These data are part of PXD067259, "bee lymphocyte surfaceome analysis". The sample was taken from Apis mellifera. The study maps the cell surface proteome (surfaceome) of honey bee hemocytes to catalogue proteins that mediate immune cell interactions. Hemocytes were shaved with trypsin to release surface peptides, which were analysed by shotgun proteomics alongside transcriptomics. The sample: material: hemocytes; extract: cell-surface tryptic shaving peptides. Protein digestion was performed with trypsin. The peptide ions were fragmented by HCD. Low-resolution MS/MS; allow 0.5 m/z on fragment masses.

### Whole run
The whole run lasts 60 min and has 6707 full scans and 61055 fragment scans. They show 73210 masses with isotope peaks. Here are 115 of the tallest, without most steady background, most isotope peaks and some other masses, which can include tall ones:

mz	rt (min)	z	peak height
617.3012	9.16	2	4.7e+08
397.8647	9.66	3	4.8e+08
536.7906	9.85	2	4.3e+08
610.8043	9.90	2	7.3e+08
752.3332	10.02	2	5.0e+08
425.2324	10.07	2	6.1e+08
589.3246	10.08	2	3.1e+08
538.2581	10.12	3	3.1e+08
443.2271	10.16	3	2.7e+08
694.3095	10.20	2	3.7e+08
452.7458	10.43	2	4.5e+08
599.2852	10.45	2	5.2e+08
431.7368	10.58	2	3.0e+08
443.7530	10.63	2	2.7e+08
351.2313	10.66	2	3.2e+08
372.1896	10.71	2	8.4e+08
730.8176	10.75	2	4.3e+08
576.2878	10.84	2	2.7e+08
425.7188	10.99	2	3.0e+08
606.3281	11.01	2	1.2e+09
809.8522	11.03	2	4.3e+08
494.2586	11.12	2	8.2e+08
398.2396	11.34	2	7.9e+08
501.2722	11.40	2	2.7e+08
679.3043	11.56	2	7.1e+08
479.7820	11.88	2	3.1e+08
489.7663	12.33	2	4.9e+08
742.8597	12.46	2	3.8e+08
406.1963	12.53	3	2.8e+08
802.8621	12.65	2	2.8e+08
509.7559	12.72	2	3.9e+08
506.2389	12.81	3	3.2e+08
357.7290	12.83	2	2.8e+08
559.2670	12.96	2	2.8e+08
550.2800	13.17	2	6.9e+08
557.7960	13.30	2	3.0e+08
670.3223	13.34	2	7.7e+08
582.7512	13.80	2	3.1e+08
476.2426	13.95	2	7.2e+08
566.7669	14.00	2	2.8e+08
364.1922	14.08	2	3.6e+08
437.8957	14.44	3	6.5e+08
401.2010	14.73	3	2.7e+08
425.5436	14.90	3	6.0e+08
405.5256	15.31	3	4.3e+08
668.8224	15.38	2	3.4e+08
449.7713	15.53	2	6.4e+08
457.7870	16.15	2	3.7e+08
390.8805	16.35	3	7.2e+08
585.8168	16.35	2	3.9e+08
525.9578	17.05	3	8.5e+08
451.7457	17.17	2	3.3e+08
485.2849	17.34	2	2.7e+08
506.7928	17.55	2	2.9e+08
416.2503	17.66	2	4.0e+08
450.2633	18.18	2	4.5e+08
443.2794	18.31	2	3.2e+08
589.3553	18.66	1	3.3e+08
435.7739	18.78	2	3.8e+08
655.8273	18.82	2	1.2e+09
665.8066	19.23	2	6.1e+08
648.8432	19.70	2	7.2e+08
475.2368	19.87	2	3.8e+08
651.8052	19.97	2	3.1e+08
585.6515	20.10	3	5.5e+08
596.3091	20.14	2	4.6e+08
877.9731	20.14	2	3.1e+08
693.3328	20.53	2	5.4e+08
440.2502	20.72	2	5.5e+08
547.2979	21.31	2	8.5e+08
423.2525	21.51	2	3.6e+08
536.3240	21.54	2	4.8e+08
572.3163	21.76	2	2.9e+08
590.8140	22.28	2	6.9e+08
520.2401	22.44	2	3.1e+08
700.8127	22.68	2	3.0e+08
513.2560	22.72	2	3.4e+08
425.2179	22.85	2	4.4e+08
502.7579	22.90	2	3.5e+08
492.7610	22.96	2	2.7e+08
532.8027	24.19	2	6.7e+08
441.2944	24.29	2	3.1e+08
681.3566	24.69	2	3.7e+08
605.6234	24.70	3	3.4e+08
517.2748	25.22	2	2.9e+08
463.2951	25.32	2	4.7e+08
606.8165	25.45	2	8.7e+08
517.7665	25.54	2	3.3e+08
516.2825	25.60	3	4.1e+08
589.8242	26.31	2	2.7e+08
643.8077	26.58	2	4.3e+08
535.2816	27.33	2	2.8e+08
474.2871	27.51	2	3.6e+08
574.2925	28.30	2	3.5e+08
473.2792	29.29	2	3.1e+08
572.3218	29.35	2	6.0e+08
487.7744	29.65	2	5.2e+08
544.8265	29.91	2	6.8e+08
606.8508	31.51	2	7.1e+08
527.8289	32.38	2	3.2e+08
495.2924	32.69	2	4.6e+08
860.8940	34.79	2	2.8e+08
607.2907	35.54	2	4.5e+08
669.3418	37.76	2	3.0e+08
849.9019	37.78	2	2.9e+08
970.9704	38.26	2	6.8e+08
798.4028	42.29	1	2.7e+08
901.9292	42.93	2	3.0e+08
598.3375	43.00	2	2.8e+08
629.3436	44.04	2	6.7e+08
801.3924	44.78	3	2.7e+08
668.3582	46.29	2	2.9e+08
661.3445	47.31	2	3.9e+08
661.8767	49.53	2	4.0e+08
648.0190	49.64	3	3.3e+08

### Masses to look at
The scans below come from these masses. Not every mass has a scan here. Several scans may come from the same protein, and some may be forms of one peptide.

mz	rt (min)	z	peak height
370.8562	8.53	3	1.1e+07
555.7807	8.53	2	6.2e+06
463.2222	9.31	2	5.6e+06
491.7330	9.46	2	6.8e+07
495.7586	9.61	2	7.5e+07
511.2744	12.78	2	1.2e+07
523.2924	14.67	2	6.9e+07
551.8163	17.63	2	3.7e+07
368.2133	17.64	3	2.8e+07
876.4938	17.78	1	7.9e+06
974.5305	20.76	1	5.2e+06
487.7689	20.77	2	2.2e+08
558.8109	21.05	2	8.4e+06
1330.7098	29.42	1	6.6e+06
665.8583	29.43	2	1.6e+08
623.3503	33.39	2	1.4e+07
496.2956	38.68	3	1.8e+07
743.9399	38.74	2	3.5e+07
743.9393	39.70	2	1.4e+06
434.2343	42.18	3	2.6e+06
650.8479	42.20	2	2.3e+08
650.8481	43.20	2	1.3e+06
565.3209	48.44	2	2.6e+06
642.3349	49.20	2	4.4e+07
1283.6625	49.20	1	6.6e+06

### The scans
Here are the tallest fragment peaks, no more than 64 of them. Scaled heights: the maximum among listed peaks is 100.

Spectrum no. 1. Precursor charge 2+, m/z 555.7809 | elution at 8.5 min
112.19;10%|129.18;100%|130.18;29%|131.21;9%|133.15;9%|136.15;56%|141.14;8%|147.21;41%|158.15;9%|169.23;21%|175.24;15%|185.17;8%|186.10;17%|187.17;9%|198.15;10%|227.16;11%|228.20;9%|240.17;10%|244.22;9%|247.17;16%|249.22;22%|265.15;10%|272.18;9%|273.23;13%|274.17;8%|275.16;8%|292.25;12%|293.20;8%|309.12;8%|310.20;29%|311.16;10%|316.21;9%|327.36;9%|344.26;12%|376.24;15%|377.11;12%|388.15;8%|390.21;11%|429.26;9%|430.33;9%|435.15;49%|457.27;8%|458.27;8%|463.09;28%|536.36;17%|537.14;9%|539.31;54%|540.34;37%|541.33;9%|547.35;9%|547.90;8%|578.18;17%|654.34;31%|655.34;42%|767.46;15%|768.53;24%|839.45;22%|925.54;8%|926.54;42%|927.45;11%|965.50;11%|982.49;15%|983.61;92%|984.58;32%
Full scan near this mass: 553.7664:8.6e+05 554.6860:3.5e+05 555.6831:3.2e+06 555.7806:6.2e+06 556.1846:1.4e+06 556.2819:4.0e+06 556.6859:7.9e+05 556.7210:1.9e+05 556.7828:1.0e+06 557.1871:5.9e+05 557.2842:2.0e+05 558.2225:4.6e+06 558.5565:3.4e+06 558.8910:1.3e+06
Fragment ions:
m/z 136.15: imm Y
m/z 158.15: a2 or y1-NH3
m/z 169.23: b2-NH3
m/z 175.24: y1
m/z 186.10: b2
m/z 272.18: y3-NH3
m/z 273.23: b3
m/z 316.21: a4
m/z 344.26: b4
m/z 376.24: y4
m/z 457.27: b5
m/z 539.31: y5
m/z 654.34: y6
m/z 767.46: y7
m/z 925.54: y9
m/z 965.50: y10-NH3
m/z 982.49: y10
Candidate: KGSAIDYSGGR (99%)

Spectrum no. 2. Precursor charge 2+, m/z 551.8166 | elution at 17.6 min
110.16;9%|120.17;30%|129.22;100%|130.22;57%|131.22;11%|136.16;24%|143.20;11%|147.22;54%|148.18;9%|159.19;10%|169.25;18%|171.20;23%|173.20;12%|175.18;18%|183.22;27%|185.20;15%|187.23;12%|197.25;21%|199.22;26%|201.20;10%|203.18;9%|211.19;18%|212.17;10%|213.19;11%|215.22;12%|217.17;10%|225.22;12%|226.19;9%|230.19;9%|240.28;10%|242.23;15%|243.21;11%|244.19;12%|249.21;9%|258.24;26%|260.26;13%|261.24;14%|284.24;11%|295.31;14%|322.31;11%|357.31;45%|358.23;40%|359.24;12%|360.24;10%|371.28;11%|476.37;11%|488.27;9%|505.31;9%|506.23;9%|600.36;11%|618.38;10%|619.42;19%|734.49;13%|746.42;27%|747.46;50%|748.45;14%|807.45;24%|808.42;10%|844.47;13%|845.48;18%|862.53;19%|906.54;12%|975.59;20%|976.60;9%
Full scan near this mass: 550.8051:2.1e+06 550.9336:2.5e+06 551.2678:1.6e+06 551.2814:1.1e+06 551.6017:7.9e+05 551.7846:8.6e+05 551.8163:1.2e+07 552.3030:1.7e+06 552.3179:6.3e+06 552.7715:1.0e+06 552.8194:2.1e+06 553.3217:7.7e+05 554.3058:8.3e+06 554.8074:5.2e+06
Fragment ions:
m/z 120.17: imm F
m/z 129.22: y1-H2O
m/z 147.22: y1
m/z 225.22: b2-NH3
m/z 242.23: b2
m/z 260.26: y2
m/z 357.31: y3
m/z 618.38: y6
m/z 746.42: b7
m/z 844.47: y8-NH3
Candidate: KLQDGGFPIK (99%)

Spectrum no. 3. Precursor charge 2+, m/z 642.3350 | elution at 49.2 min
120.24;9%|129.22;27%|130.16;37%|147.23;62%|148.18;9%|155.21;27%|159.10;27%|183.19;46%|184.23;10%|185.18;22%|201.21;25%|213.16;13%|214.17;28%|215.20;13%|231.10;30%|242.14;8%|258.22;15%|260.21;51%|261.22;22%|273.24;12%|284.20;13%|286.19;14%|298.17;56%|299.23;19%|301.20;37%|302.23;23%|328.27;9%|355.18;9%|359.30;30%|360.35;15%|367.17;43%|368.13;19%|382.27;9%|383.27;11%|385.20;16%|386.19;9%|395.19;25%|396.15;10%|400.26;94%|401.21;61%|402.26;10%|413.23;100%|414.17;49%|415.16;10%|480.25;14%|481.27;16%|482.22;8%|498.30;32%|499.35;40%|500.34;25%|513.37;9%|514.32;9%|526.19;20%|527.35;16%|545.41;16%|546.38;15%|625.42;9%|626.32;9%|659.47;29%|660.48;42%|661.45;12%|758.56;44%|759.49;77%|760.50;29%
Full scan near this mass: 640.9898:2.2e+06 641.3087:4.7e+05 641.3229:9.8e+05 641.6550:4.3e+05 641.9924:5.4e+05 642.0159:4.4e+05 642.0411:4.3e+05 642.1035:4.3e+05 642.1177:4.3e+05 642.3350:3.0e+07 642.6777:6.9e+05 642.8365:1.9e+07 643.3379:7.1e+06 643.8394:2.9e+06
Fragment ions:
m/z 129.22: y1-H2O
m/z 147.23: y1
m/z 155.21: a2
m/z 159.10: imm W
m/z 183.19: b2
m/z 260.21: y2
m/z 298.17: b3
m/z 359.30: y3
m/z 385.20: a4
m/z 395.19: b4-H2O
m/z 413.23: b4
m/z 545.41: y4
m/z 625.42: b6
m/z 659.47: y5
m/z 758.56: y6
Candidate: [Gln->pyro-Glu]-QADDIVNWVIK (99%)

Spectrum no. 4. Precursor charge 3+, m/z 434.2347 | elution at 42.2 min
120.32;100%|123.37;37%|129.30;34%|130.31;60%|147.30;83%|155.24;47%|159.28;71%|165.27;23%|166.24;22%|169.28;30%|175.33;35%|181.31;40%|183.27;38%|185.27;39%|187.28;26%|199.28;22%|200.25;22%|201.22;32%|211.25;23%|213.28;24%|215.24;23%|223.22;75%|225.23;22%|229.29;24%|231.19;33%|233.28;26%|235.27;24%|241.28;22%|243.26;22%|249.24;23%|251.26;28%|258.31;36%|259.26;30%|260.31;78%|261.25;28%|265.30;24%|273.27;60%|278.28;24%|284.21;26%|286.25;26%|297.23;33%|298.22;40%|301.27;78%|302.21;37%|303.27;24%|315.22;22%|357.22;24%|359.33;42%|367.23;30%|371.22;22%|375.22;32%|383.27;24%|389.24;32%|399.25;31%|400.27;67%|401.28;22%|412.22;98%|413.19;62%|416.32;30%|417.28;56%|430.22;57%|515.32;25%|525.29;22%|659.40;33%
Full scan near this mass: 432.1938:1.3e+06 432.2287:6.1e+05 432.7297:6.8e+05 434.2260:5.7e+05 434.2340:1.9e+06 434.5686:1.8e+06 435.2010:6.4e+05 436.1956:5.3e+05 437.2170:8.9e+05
Relative to scan 3, this peptide measures about 17.03 Da heavier. Shared peaks include scan 3's y1, y2, y3 and y5. Moved by the same mass: that scan's b2 to 200.25, b3 to 315.22, b4 to 430.22.
Fragment ions:
m/z 147.30: y1
m/z 159.28: imm W
m/z 200.25: b2
m/z 243.26: y2-NH3
m/z 260.31: y2
m/z 315.22: b3
m/z 359.33: y3
m/z 430.22: b4
m/z 659.40: y5
Candidate: QADDIVNWVIK (99%)

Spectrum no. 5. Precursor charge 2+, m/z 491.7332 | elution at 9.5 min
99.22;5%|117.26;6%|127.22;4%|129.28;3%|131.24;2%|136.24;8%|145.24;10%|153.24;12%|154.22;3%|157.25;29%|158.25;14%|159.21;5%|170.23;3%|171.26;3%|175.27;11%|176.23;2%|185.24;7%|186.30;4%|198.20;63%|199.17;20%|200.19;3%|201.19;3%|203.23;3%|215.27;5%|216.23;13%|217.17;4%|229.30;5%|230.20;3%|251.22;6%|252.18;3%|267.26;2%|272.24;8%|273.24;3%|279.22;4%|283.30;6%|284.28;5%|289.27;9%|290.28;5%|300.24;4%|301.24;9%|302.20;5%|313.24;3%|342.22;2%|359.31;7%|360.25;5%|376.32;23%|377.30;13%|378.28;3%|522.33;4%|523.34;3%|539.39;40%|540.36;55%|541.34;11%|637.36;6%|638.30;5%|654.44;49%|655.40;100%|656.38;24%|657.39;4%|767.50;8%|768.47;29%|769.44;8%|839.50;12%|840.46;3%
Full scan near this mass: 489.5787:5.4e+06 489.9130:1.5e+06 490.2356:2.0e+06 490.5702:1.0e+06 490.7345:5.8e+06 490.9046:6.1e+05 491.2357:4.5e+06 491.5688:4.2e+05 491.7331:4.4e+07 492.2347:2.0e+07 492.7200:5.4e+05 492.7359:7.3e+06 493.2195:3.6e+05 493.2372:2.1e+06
Relative to scan 1, the neutral mass is about 128.10 Da lighter. Shared peaks include that scan's y1, y4, y5, y6 and y7. Shifted by that mass: scan 1's b3 to 145.24 (b2 here), b4 to 216.23 (b3 here).
Fragment ions:
m/z 117.26: a2
m/z 127.22: b2-H2O
m/z 136.24: imm Y
m/z 145.24: b2
m/z 157.25: y1-H2O
m/z 175.27: y1
m/z 198.20: b3-H2O
m/z 215.27: y2-NH3
m/z 216.23: b3
m/z 272.24: y3-NH3
m/z 289.27: y3
m/z 301.24: a4
m/z 359.31: y4-NH3
m/z 376.32: y4
m/z 522.33: y5-NH3
m/z 539.39: y5
m/z 637.36: y6-NH3
m/z 654.44: y6
m/z 767.50: y7
Candidate: GSAIDYSGGR (99%)

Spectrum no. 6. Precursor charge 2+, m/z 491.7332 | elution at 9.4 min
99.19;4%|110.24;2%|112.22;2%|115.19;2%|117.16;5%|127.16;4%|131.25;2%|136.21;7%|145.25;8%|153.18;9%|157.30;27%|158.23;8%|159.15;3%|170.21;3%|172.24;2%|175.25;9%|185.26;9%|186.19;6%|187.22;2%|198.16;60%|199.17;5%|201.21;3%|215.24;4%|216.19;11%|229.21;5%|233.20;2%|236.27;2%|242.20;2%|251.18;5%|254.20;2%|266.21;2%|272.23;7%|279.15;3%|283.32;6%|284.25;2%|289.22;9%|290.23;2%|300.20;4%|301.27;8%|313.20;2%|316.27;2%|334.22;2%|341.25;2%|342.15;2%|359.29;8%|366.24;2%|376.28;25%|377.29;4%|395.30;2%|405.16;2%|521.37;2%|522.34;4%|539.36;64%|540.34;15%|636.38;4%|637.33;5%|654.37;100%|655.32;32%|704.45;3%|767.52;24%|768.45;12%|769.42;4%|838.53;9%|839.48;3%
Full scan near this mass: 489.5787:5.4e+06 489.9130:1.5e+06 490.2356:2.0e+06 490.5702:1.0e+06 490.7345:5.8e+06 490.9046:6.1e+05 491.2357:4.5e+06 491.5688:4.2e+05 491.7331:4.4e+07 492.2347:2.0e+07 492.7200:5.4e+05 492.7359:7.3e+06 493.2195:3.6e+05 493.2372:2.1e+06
The same precursor as scan 5 and at about the same time. The peaks in common include that scan's b2, b3, y1, y3, y4, y5, y6 and y7.
Fragment ions:
m/z 117.16: a2
m/z 127.16: b2-H2O
m/z 136.21: imm Y
m/z 145.25: b2
m/z 157.30: y1-H2O
m/z 175.25: y1
m/z 198.16: b3-H2O
m/z 215.24: y2-NH3
m/z 216.19: b3
m/z 272.23: y3-NH3
m/z 289.22: y3
m/z 301.27: a4
m/z 359.29: y4-NH3
m/z 376.28: y4
m/z 377.29: y4 iso1
m/z 522.34: y5-NH3
m/z 539.36: y5
m/z 540.34: y5 iso1
m/z 636.38: y6-H2O
m/z 637.33: y6-NH3
m/z 654.37: y6
m/z 655.32: y6 iso1
m/z 767.52: y7
m/z 768.45: y7 iso1
m/z 838.53: y8
m/z 839.48: y8 iso1
Candidate: GSAIDYSGGR (99%)

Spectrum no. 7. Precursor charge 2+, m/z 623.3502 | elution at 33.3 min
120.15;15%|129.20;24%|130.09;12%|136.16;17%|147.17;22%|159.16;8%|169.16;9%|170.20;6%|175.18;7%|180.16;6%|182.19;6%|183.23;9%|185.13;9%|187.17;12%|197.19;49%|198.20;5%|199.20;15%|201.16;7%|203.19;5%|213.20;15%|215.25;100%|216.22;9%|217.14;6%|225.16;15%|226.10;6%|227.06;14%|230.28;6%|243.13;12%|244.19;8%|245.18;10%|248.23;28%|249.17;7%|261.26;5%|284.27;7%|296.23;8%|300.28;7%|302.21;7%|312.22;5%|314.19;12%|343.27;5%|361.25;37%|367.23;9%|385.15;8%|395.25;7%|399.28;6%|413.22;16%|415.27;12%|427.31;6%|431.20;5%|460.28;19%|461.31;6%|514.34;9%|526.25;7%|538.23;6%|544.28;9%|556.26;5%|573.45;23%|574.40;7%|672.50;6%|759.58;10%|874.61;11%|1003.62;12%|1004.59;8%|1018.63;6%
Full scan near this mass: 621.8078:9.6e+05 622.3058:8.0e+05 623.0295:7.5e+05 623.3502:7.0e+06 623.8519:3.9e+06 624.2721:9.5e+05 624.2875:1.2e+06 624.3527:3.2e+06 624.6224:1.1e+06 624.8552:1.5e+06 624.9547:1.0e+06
Fragment ions:
m/z 129.20: y1-H2O
m/z 147.17: y1
m/z 215.25: a2
m/z 225.16: b2-H2O
m/z 230.28: y2-H2O
m/z 243.13: b2
m/z 248.23: y2
m/z 343.27: y3-H2O
m/z 361.25: y3
m/z 460.28: y4
m/z 461.31: y4 iso1
m/z 556.26: b5-H2O
m/z 573.45: y5
m/z 672.50: y6
m/z 759.58: y7
m/z 874.61: y8
m/z 1003.62: y9
m/z 1004.59: y9 iso1
Candidate: EIEDSVLVLTK (99%)

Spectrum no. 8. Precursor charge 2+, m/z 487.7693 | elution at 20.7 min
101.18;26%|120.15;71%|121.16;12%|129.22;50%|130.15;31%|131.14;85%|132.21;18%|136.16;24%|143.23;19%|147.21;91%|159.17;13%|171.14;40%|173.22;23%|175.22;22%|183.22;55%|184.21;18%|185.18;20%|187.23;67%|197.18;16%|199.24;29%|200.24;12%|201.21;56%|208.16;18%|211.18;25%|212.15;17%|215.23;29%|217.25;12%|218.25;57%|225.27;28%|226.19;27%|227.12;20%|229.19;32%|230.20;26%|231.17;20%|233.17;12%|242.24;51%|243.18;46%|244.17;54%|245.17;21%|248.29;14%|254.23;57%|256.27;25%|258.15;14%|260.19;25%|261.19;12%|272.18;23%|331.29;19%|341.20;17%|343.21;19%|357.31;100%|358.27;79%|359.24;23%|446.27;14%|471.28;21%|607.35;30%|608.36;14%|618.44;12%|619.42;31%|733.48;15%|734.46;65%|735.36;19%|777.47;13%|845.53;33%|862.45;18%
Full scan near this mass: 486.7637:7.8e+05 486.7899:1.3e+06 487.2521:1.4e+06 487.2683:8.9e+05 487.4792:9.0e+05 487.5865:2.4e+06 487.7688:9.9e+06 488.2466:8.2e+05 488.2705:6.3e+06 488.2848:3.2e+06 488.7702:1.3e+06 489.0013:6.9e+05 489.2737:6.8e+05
Fragment ions:
m/z 120.15: imm F
m/z 129.22: y1-H2O
m/z 147.21: y1
m/z 225.27: b2-NH3
m/z 242.24: b2
m/z 260.19: y2
m/z 357.31: y3 or b3
m/z 471.28: b5
m/z 618.44: y6 or b6
m/z 733.48: y7
Candidate: LQDGGFPIK (98%)

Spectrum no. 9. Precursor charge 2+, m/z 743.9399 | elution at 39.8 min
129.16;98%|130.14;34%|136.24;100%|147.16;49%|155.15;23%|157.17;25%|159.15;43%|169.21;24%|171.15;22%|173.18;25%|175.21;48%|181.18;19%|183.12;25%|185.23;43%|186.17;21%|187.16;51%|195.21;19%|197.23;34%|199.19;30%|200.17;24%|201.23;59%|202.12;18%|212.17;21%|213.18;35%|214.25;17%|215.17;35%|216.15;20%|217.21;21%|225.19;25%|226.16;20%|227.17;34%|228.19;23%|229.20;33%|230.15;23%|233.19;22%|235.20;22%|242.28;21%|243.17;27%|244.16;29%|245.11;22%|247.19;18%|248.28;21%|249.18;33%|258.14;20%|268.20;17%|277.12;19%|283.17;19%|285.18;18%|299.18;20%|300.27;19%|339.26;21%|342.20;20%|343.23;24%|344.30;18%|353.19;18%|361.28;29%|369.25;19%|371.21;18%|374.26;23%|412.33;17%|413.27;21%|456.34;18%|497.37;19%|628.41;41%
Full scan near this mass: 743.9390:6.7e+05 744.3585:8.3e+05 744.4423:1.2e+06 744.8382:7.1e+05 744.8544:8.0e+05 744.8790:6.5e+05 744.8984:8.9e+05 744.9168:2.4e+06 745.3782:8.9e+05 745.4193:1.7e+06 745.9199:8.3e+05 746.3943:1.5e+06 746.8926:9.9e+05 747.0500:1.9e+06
Relative to scan 7, this peptide measures about 241.18 Da heavier. The peaks in common include scan 7's y1, y2 and y3.
Fragment ions:
m/z 129.16: y1-H2O
m/z 147.16: y1
m/z 225.19: b2-NH3
m/z 242.28: b2
m/z 248.28: y2
m/z 343.23: a3 or y3-H2O
m/z 353.19: b3-H2O
m/z 361.28: y3
m/z 371.21: b3
m/z 456.34: a4
Candidate: KIEIEDSVLVLTK (60%)

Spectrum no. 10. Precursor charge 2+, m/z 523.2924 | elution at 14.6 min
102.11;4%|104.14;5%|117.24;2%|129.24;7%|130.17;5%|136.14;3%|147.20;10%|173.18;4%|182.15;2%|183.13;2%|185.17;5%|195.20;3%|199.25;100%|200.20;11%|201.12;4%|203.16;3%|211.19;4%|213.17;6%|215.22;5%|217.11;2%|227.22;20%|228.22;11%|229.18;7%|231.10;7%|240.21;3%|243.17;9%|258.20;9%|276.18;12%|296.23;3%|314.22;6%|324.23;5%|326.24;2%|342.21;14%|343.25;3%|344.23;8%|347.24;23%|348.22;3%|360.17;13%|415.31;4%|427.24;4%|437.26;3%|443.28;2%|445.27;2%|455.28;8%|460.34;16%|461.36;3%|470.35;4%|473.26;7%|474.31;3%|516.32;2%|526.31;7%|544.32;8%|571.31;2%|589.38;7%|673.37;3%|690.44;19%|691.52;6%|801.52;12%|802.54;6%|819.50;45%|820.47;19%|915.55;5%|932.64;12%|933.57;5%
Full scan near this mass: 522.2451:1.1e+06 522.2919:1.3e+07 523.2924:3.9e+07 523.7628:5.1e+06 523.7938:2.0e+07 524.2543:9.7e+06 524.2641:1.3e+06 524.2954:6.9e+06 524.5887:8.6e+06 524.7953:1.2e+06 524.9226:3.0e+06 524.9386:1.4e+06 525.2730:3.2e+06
Fragment ions:
m/z 129.24: y1-H2O
m/z 147.20: y1
m/z 199.25: a2
m/z 227.22: b2
m/z 258.20: y2-H2O
m/z 276.18: y2
m/z 347.24: y3
m/z 443.28: y4-NH3
m/z 460.34: y4
m/z 461.36: y4 iso1
m/z 571.31: y5-H2O
m/z 589.38: y5
m/z 673.37: y6-NH3
m/z 690.44: y6
m/z 691.52: y6 iso1
m/z 801.52: y7-H2O
m/z 819.50: y7
m/z 820.47: y7 iso1
m/z 915.55: y8-NH3
m/z 932.64: y8
m/z 933.57: y8 iso1
Candidate: IIETELAEK (99%)

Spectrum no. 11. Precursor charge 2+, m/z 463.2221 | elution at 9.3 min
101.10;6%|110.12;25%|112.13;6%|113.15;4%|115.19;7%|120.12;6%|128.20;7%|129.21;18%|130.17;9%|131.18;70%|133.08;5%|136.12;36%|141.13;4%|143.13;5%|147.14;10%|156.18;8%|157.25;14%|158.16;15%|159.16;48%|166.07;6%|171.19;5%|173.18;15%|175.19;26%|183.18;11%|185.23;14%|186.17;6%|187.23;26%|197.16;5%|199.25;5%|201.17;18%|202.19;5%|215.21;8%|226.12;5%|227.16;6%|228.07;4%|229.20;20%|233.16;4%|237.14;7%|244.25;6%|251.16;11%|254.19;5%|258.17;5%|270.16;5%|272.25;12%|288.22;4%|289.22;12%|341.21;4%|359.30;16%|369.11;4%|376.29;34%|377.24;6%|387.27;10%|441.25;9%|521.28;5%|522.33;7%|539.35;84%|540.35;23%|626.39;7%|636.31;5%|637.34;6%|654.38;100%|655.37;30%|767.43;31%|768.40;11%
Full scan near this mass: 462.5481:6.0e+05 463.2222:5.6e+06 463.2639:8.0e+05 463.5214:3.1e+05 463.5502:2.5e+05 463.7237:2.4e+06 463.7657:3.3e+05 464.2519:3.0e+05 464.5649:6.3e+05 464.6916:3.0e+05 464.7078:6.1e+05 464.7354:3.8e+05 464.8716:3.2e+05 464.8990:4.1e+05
Relative to scan 5, this peptide measures about 57.02 Da lighter. Recurring here: that scan's y1, y3, y4, y5, y6 and y7. Shifted by that mass: scan 5's b3 to 159.16 (b2 here).
Fragment ions:
m/z 131.18: a2
m/z 136.12: imm Y
m/z 141.13: b2-H2O
m/z 157.25: y1-H2O
m/z 158.16: y1-NH3
m/z 159.16: b2
m/z 175.19: y1
m/z 215.21: y2-NH3
m/z 244.25: a3
m/z 254.19: b3-H2O
m/z 270.16: y5(2+)
m/z 272.25: b3
m/z 289.22: y3
m/z 359.30: a4 or y4-NH3
m/z 376.29: y4
m/z 377.24: y4 iso1
m/z 387.27: b4
m/z 521.28: y5-H2O
m/z 539.35: y5
m/z 540.35: y5 iso1
m/z 636.31: y6-H2O
m/z 654.38: y6
m/z 655.37: y6 iso1
m/z 767.43: y7
m/z 768.40: y7 iso1
Candidate: SAIDYSGGR (99%)

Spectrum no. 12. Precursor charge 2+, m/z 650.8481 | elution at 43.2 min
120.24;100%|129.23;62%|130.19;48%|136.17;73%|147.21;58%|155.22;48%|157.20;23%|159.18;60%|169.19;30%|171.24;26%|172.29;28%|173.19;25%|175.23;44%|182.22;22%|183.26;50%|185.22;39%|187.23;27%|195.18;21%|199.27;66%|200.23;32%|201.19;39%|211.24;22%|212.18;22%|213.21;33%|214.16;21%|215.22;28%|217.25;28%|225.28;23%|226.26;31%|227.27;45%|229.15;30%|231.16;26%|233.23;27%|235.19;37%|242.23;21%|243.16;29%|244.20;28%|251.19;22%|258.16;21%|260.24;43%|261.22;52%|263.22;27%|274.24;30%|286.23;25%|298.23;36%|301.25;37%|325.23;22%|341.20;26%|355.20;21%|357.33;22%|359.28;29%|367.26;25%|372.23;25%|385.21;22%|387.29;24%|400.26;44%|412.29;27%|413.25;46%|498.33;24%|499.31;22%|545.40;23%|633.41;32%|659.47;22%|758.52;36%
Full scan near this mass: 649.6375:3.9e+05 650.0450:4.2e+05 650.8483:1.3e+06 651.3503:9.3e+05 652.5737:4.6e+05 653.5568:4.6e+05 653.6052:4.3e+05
Same neutral mass as scan 4, in a different charge state. The peaks in common include scan 4's y1, y2, y3 and y5.
Fragment ions:
m/z 129.23: y1-H2O
m/z 147.21: y1
m/z 159.18: imm W
m/z 172.29: a2
m/z 182.22: b2-H2O
m/z 242.23: y2-H2O
m/z 243.16: y2-NH3
m/z 260.24: y2
m/z 359.28: y3
m/z 412.29: b4-H2O
m/z 545.40: y4
m/z 659.47: y5
m/z 758.52: y6
Candidate: QADDIVNWVIK (99%)

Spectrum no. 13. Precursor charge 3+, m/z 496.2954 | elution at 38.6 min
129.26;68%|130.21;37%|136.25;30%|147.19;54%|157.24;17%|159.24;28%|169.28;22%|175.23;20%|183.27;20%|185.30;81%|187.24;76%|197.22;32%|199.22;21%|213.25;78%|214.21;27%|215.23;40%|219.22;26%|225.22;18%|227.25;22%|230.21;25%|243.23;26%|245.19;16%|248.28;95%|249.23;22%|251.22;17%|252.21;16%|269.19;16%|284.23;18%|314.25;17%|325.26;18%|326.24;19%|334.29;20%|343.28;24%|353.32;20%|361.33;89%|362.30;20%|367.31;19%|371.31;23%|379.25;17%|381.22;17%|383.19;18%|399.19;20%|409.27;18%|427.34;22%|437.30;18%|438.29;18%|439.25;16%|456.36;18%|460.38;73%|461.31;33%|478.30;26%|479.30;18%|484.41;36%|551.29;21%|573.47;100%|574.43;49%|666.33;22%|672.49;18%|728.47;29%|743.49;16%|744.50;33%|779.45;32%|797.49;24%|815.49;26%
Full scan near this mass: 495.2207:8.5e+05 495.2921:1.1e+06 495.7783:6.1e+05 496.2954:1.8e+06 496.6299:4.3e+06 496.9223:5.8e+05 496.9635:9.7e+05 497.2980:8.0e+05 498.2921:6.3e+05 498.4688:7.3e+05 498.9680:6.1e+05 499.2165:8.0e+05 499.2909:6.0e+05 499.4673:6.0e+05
Compared with scan 7, the neutral mass is about 241.18 Da heavier. Shared peaks include that scan's y1, y2, y3, y4, y5 and y6. Moved by the same mass: that scan's b2 to 484.41 (b4 here).
Fragment ions:
m/z 129.26: y1-H2O
m/z 147.19: y1
m/z 225.22: b2-NH3
m/z 230.21: y2-H2O
m/z 248.28: y2
m/z 343.28: a3 or y3-H2O
m/z 353.32: b3-H2O
m/z 361.33: y3
m/z 362.30: y3 iso1
m/z 371.31: b3
m/z 456.36: a4
m/z 460.38: y4
m/z 484.41: b4
m/z 573.47: y5
m/z 574.43: y5 iso1
m/z 672.49: y6
m/z 728.47: b6
m/z 797.49: b7-H2O
m/z 815.49: b7
Candidate: KIEIEDSVLVLTK (99%)

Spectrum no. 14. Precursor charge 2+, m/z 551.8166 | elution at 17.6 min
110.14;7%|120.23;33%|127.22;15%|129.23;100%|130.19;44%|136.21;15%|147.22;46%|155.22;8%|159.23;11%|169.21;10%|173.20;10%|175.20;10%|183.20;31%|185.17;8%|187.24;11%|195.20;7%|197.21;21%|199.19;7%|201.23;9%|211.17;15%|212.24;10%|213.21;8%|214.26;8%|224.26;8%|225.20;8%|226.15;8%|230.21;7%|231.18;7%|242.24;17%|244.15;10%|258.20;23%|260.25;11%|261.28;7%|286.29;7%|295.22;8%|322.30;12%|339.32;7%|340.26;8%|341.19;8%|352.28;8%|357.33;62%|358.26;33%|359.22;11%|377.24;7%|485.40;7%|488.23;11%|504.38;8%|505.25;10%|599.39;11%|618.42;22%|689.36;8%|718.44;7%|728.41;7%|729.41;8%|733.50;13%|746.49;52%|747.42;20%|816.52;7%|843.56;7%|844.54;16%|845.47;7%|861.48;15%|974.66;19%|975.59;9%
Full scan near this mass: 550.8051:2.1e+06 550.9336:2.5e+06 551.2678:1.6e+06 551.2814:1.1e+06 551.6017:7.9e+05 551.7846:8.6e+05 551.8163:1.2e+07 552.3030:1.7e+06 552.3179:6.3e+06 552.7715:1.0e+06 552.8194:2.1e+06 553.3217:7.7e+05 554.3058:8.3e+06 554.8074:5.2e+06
The same precursor as scan 2 and at about the same time. Recurring here: that scan's b2, b7, y1, y2, y3 and y6.
Fragment ions:
m/z 120.23: imm F
m/z 129.23: y1-H2O
m/z 147.22: y1
m/z 224.26: b2-H2O
m/z 242.24: b2
m/z 260.25: y2
m/z 339.32: y3-H2O
m/z 340.26: y3-NH3
m/z 352.28: b3-H2O
m/z 357.33: y3
m/z 485.40: b4
m/z 504.38: y4
m/z 599.39: b6
m/z 618.42: y6
m/z 718.44: a7
m/z 728.41: b7-H2O
m/z 729.41: b7-NH3
m/z 733.50: y7
m/z 746.49: b7
m/z 747.42: b7 iso1
m/z 861.48: y8
m/z 974.66: y9
m/z 975.59: y9 iso1
Candidate: KLQDGGFPIK (99%)

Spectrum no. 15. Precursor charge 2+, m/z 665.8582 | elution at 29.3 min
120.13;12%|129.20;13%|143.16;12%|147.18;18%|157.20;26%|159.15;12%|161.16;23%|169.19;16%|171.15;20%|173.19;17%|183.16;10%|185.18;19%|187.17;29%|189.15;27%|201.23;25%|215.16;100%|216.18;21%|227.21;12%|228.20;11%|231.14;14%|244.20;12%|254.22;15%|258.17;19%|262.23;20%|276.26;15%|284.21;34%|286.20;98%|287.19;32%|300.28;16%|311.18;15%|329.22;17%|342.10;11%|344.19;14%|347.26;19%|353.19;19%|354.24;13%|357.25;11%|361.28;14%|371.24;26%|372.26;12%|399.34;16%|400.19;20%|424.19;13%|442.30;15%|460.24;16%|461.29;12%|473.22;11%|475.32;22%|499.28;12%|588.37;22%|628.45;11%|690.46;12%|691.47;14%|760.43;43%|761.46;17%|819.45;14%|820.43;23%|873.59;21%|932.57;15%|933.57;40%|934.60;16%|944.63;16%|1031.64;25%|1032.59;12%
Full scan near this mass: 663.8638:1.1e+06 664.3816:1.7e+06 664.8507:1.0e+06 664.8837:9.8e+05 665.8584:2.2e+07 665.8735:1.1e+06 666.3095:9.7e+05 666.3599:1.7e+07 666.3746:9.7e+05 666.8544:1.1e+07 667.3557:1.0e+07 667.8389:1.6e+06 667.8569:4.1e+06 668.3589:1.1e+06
Relative to scan 10, the neutral mass is about 285.13 Da heavier. The peaks in common include scan 10's y1, y2, y3, y4, y6, y7 and y8.
Fragment ions:
m/z 129.20: y1-H2O
m/z 147.18: y1
m/z 187.17: a2
m/z 215.16: b2
m/z 258.17: a3 or y2-H2O
m/z 276.26: y2
m/z 286.20: b3
m/z 329.22: y3-H2O
m/z 347.26: y3
m/z 371.24: a4
m/z 399.34: b4
m/z 442.30: y4-H2O
m/z 460.24: y4
m/z 690.46: y6
m/z 819.45: y7
m/z 932.57: y8
Candidate: VDAIIETELAEK (99%)

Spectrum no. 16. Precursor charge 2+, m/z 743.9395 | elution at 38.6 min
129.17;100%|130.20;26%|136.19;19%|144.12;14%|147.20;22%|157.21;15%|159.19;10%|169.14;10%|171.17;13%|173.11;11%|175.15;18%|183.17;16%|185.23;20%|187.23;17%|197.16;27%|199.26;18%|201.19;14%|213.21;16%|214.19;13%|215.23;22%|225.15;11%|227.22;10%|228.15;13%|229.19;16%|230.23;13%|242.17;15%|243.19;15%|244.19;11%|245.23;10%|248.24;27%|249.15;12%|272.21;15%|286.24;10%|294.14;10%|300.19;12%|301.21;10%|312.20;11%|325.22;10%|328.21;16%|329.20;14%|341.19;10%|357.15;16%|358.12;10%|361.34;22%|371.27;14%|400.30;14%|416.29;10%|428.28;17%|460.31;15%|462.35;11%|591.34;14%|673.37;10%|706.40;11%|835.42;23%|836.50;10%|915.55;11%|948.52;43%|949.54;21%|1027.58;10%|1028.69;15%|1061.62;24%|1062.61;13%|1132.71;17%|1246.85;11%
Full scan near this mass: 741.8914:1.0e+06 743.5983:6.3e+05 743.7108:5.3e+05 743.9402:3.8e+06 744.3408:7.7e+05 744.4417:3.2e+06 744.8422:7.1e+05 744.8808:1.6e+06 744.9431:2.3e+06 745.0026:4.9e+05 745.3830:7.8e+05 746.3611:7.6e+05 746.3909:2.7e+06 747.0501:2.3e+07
Same neutral mass as scan 13, at another charge and at about the same time. Shared peaks include that scan's b3, y1, y2, y3 and y4.
Fragment ions:
m/z 129.17: y1-H2O
m/z 147.20: y1
m/z 225.15: b2-NH3
m/z 242.17: b2
m/z 248.24: y2
m/z 361.34: y3
m/z 371.27: b3
m/z 460.31: y4
m/z 1027.58: b9
Candidate: KIEIEDSVLVLTK (99%)

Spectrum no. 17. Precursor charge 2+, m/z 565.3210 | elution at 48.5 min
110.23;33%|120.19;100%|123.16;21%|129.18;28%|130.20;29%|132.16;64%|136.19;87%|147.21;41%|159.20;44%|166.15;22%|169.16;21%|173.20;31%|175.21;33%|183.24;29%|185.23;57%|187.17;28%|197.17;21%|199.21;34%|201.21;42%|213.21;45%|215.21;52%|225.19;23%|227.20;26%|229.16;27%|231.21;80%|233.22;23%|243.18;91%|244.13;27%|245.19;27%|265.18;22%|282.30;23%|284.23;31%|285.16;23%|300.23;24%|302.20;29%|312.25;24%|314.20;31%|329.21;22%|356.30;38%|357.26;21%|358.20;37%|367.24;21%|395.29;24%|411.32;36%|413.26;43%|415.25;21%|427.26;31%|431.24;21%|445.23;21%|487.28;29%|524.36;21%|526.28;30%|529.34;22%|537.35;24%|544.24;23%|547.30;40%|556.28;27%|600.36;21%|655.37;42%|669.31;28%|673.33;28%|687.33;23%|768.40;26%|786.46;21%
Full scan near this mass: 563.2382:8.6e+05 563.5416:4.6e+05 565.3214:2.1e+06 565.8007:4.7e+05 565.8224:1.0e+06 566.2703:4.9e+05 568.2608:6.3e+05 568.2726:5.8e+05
Fragment ions:
m/z 132.16: y1
m/z 213.21: y2-H2O
m/z 215.21: a2
m/z 225.19: b2-H2O
m/z 231.21: y2
m/z 243.18: b2
m/z 356.30: b3
m/z 556.28: prec-H2O(2+)
m/z 600.36: b5
m/z 669.31: b6-H2O
m/z 687.33: b6
m/z 768.40: b7-H2O
m/z 786.46: b7
Candidate: IEIEDSVLVL (99%)

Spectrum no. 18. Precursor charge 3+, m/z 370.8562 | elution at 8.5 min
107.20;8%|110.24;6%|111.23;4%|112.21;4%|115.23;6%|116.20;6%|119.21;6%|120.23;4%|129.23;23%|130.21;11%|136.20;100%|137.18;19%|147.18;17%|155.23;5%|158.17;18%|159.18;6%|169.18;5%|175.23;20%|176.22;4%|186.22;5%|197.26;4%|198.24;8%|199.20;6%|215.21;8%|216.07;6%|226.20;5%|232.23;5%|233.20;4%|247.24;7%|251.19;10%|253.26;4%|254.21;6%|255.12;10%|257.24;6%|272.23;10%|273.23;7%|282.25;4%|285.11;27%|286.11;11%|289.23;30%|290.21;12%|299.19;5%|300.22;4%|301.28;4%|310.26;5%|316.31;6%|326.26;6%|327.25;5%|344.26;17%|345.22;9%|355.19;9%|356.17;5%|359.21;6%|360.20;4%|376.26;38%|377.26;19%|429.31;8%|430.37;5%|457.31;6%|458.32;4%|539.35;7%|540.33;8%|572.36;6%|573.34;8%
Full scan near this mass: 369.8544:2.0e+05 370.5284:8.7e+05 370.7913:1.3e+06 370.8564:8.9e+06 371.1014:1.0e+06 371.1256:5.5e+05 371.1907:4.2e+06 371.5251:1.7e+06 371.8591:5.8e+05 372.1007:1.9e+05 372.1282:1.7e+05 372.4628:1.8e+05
Same neutral mass as scan 1, in a different charge state and at about the same time. The peaks in common include scan 1's b2, b4, b5, y1, y4 and y5.
Fragment ions:
m/z 136.20: imm Y
m/z 158.17: a2 or y1-NH3
m/z 175.23: y1
m/z 186.22: b2
m/z 215.21: y2-NH3
m/z 232.23: y2
m/z 255.12: b3-H2O
m/z 272.23: y3-NH3
m/z 289.23: y3
m/z 344.26: b4
m/z 376.26: y4
m/z 457.31: b5
m/z 539.35: y5
m/z 572.36: b6
Candidate: KGSAIDYSGGR (99%)

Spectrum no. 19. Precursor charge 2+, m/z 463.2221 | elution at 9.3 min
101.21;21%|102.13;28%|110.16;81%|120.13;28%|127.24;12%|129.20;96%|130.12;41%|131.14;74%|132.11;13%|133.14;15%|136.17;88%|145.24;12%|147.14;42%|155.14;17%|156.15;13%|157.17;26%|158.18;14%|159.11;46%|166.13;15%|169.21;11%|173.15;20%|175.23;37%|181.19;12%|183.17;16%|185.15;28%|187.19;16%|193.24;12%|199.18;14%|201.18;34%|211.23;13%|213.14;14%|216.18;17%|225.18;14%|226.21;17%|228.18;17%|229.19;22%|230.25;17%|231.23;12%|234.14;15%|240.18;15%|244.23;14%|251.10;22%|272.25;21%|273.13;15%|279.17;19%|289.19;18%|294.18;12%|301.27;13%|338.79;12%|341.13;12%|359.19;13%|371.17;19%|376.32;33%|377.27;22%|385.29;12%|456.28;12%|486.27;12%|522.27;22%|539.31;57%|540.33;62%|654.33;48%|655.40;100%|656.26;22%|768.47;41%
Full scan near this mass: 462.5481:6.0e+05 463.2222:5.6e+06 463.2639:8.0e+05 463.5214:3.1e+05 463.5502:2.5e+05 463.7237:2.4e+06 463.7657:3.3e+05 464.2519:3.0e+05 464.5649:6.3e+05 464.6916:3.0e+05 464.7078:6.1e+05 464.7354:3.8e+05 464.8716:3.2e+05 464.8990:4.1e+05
The same precursor as scan 11 and at about the same time. The peaks in common include that scan's b2, b3, y1, y3, y4, y5 and y6.
Fragment ions:
m/z 131.14: a2
m/z 136.17: imm Y
m/z 157.17: y1-H2O
m/z 159.11: b2
m/z 175.23: y1
m/z 244.23: a3
m/z 272.25: b3
m/z 289.19: y3
m/z 376.32: y4
m/z 522.27: y5-NH3 or a5
m/z 539.31: y5
m/z 654.33: y6
Candidate: SAIDYSGGR (99%)

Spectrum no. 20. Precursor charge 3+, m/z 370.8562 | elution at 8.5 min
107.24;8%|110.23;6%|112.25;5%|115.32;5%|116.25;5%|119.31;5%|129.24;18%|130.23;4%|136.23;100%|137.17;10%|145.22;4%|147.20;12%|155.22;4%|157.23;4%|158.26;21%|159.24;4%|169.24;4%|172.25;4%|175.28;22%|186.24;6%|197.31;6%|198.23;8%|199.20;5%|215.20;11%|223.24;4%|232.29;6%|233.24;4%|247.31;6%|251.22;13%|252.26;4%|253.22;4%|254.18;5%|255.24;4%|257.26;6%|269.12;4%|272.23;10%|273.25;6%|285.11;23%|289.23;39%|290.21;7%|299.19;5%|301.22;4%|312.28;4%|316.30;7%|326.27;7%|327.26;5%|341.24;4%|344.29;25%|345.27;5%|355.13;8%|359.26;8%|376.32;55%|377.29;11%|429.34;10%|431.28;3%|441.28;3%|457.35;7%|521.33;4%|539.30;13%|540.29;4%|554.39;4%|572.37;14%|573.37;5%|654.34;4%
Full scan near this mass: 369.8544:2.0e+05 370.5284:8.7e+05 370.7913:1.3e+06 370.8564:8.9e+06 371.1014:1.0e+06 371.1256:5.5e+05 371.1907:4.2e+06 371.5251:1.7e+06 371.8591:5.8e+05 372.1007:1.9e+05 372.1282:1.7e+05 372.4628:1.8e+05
The same precursor as scan 18 and at about the same time. The peaks in common include scan 18's b4, b5, b6, y1, y2, y3, y4 and y5.
Fragment ions:
m/z 136.23: imm Y
m/z 175.28: y1
m/z 186.24: b2
m/z 215.20: y2-NH3
m/z 232.29: y2
m/z 272.23: y3-NH3
m/z 289.23: y3
m/z 326.27: b4-H2O
m/z 344.29: b4
m/z 376.32: y4
m/z 377.29: y4 iso1
m/z 457.35: b5
m/z 539.30: y5
m/z 540.29: y5 iso1
m/z 572.37: b6
m/z 573.37: b6 iso1
m/z 654.34: y6
Candidate: KGSAIDYSGGR (99%)

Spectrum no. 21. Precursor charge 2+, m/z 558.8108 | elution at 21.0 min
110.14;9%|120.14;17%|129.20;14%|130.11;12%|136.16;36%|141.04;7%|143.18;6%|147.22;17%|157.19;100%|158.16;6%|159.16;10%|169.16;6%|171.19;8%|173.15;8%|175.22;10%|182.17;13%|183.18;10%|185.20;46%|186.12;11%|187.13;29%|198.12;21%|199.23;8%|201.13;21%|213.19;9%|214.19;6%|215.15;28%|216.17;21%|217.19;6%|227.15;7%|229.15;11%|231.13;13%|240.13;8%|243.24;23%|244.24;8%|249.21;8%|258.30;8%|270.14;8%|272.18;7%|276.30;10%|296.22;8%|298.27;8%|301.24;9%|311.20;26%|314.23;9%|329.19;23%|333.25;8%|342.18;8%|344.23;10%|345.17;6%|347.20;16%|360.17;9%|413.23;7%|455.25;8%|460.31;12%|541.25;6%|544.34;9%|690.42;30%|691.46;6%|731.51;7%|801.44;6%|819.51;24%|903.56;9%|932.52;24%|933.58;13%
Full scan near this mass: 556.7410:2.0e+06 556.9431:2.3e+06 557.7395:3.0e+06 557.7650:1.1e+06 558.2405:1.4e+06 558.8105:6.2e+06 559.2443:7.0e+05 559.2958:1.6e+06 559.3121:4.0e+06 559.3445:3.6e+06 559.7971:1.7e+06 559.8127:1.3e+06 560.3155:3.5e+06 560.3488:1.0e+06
Relative to scan 10, the neutral mass is about 71.04 Da heavier. Recurring here: scan 10's y1, y2, y3, y4, y6, y7 and y8. Shifted by that mass: scan 10's b2 to 298.27 (b3 here).
Fragment ions:
m/z 129.20: y1-H2O
m/z 147.22: y1
m/z 157.19: a2
m/z 185.20: b2
m/z 270.14: a3
m/z 276.30: y2
m/z 298.27: b3
m/z 329.19: y3-H2O
m/z 347.20: y3
m/z 460.31: y4
m/z 690.42: y6
m/z 691.46: y6 iso1
m/z 801.44: y7-H2O
m/z 819.51: y7
m/z 932.52: y8
m/z 933.58: y8 iso1
Candidate: AIIETELAEK (99%)

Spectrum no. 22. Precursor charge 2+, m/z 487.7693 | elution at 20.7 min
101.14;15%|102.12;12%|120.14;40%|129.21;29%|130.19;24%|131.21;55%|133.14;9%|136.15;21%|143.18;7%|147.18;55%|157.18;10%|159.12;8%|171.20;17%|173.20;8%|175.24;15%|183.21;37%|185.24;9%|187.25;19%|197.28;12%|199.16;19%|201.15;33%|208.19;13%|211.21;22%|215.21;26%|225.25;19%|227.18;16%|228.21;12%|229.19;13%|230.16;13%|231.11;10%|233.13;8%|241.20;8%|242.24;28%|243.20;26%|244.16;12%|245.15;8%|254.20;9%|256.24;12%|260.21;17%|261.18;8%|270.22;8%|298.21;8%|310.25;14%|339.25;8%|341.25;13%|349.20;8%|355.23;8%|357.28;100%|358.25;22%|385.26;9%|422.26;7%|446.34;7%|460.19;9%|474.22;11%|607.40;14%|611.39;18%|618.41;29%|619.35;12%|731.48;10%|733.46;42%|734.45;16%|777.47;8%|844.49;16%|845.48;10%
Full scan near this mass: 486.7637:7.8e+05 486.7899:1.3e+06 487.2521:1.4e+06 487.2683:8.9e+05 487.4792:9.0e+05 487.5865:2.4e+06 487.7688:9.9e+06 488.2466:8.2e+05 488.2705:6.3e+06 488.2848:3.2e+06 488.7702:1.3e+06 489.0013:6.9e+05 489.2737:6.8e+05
The same precursor as scan 8 and at about the same time. Recurring here: that scan's b2, y1, y2 and y7.
Fragment ions:
m/z 120.14: imm F
m/z 129.21: y1-H2O
m/z 147.18: y1
m/z 225.25: b2-NH3
m/z 242.24: b2
m/z 260.21: y2
m/z 339.25: b3-H2O
m/z 357.28: y3 or b3
m/z 422.26: y8-H2O(2+)
m/z 618.41: y6
m/z 619.35: y6 iso1
m/z 733.46: y7
m/z 734.45: y7 iso1
m/z 844.49: y8-NH3
m/z 845.48: y8-NH3 iso1
Candidate: LQDGGFPIK (99%)

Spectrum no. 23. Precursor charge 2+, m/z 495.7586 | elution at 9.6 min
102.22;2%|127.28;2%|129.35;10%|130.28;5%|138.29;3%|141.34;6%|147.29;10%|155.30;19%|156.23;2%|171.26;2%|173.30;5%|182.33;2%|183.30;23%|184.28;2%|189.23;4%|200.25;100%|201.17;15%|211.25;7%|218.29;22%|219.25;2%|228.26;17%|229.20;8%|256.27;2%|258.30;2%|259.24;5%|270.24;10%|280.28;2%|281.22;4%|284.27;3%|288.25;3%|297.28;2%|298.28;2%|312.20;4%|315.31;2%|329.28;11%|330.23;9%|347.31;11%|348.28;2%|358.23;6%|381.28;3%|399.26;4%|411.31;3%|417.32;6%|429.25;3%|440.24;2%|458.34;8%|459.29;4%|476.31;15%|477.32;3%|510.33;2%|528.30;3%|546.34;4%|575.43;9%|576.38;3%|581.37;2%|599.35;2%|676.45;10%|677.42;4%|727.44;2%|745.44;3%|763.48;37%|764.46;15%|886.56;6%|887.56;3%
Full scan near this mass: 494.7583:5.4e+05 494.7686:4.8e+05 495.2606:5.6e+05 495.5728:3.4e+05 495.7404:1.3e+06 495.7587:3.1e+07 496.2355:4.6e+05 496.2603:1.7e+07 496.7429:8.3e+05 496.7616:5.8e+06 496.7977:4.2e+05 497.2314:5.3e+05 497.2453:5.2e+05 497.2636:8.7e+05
Fragment ions:
m/z 147.29: y1
m/z 200.25: a2
m/z 211.25: b2-NH3
m/z 218.29: y2
m/z 228.26: b2
m/z 288.25: y5(2+)
m/z 297.28: b3-H2O
m/z 315.31: b3
m/z 329.28: y3-H2O
m/z 347.31: y3
m/z 399.26: b4-NH3
m/z 458.34: y4-H2O
m/z 476.31: y4
m/z 477.32: y4 iso1
m/z 575.43: y5
m/z 576.38: y5 iso1
m/z 676.45: y6
m/z 677.42: y6 iso1
m/z 763.48: y7
m/z 764.46: y7 iso1
Candidate: NLSTVEEAK (99%)

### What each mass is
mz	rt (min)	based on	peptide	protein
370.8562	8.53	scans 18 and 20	KGSAIDYSGGR	Protein disulfide-isomerase (A0A7M7SQD3)
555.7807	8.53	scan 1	KGSAIDYSGGR	Protein disulfide-isomerase (A0A7M7SQD3)
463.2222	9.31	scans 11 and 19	SAIDYSGGR	Protein disulfide-isomerase (A0A7M7SQD3)
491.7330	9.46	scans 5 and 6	GSAIDYSGGR	Protein disulfide-isomerase (A0A7M7SQD3)
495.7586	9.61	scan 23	NLSTVEEAK	Protein disulfide-isomerase (A0A7M7SQD3)
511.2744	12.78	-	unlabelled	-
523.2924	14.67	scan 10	IIETELAEK	Protein disulfide-isomerase (A0A7M7SQD3)
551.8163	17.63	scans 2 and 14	KLQDGGFPIK	Protein disulfide-isomerase (A0A7M7SQD3)
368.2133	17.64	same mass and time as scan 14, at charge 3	KLQDGGFPIK	Protein disulfide-isomerase (A0A7M7SQD3)
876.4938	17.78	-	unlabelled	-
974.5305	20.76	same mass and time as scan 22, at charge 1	LQDGGFPIK	Protein disulfide-isomerase (A0A7M7SQD3)
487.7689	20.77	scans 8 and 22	LQDGGFPIK	Protein disulfide-isomerase (A0A7M7SQD3)
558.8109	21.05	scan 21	AIIETELAEK	Protein disulfide-isomerase (A0A7M7SQD3)
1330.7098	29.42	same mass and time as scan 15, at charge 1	VDAIIETELAEK	Protein disulfide-isomerase (A0A7M7SQD3)
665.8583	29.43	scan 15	VDAIIETELAEK	Protein disulfide-isomerase (A0A7M7SQD3)
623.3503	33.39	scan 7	EIEDSVLVLTK	Protein disulfide-isomerase (A0A7M7SQD3)
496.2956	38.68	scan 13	KIEIEDSVLVLTK	Protein disulfide-isomerase (A0A7M7SQD3)
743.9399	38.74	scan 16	KIEIEDSVLVLTK	Protein disulfide-isomerase (A0A7M7SQD3)
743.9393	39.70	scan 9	KIEIEDSVLVLTK (uncertain)	Protein disulfide-isomerase (A0A7M7SQD3), if the peptide is right
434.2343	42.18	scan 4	QADDIVNWVIK	Protein disulfide-isomerase (A0A7M7SQD3)
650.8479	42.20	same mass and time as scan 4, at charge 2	QADDIVNWVIK	Protein disulfide-isomerase (A0A7M7SQD3)
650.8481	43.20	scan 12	QADDIVNWVIK	Protein disulfide-isomerase (A0A7M7SQD3)
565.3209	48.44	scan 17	IEIEDSVLVL	Protein disulfide-isomerase (A0A7M7SQD3)
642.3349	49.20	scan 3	[Gln->pyro-Glu]-QADDIVNWVIK	Protein disulfide-isomerase (A0A7M7SQD3)
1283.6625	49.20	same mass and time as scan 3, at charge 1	[Gln->pyro-Glu]-QADDIVNWVIK	Protein disulfide-isomerase (A0A7M7SQD3)

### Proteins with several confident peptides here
- Scans 1, 2, 3, 4, 5, 6, 7, 8, 10, 11, 12, 13, 14, 15, 16, 17, 18, 19, 20, 21, 22 and 23: 13 peptides of Protein disulfide-isomerase (LOC551435, A0A7M7SQD3). These scans cover residues 20-32, 70-79, 83-94, 108-129 and 137-145 of its 495 residues. Scan 9 may belong here too.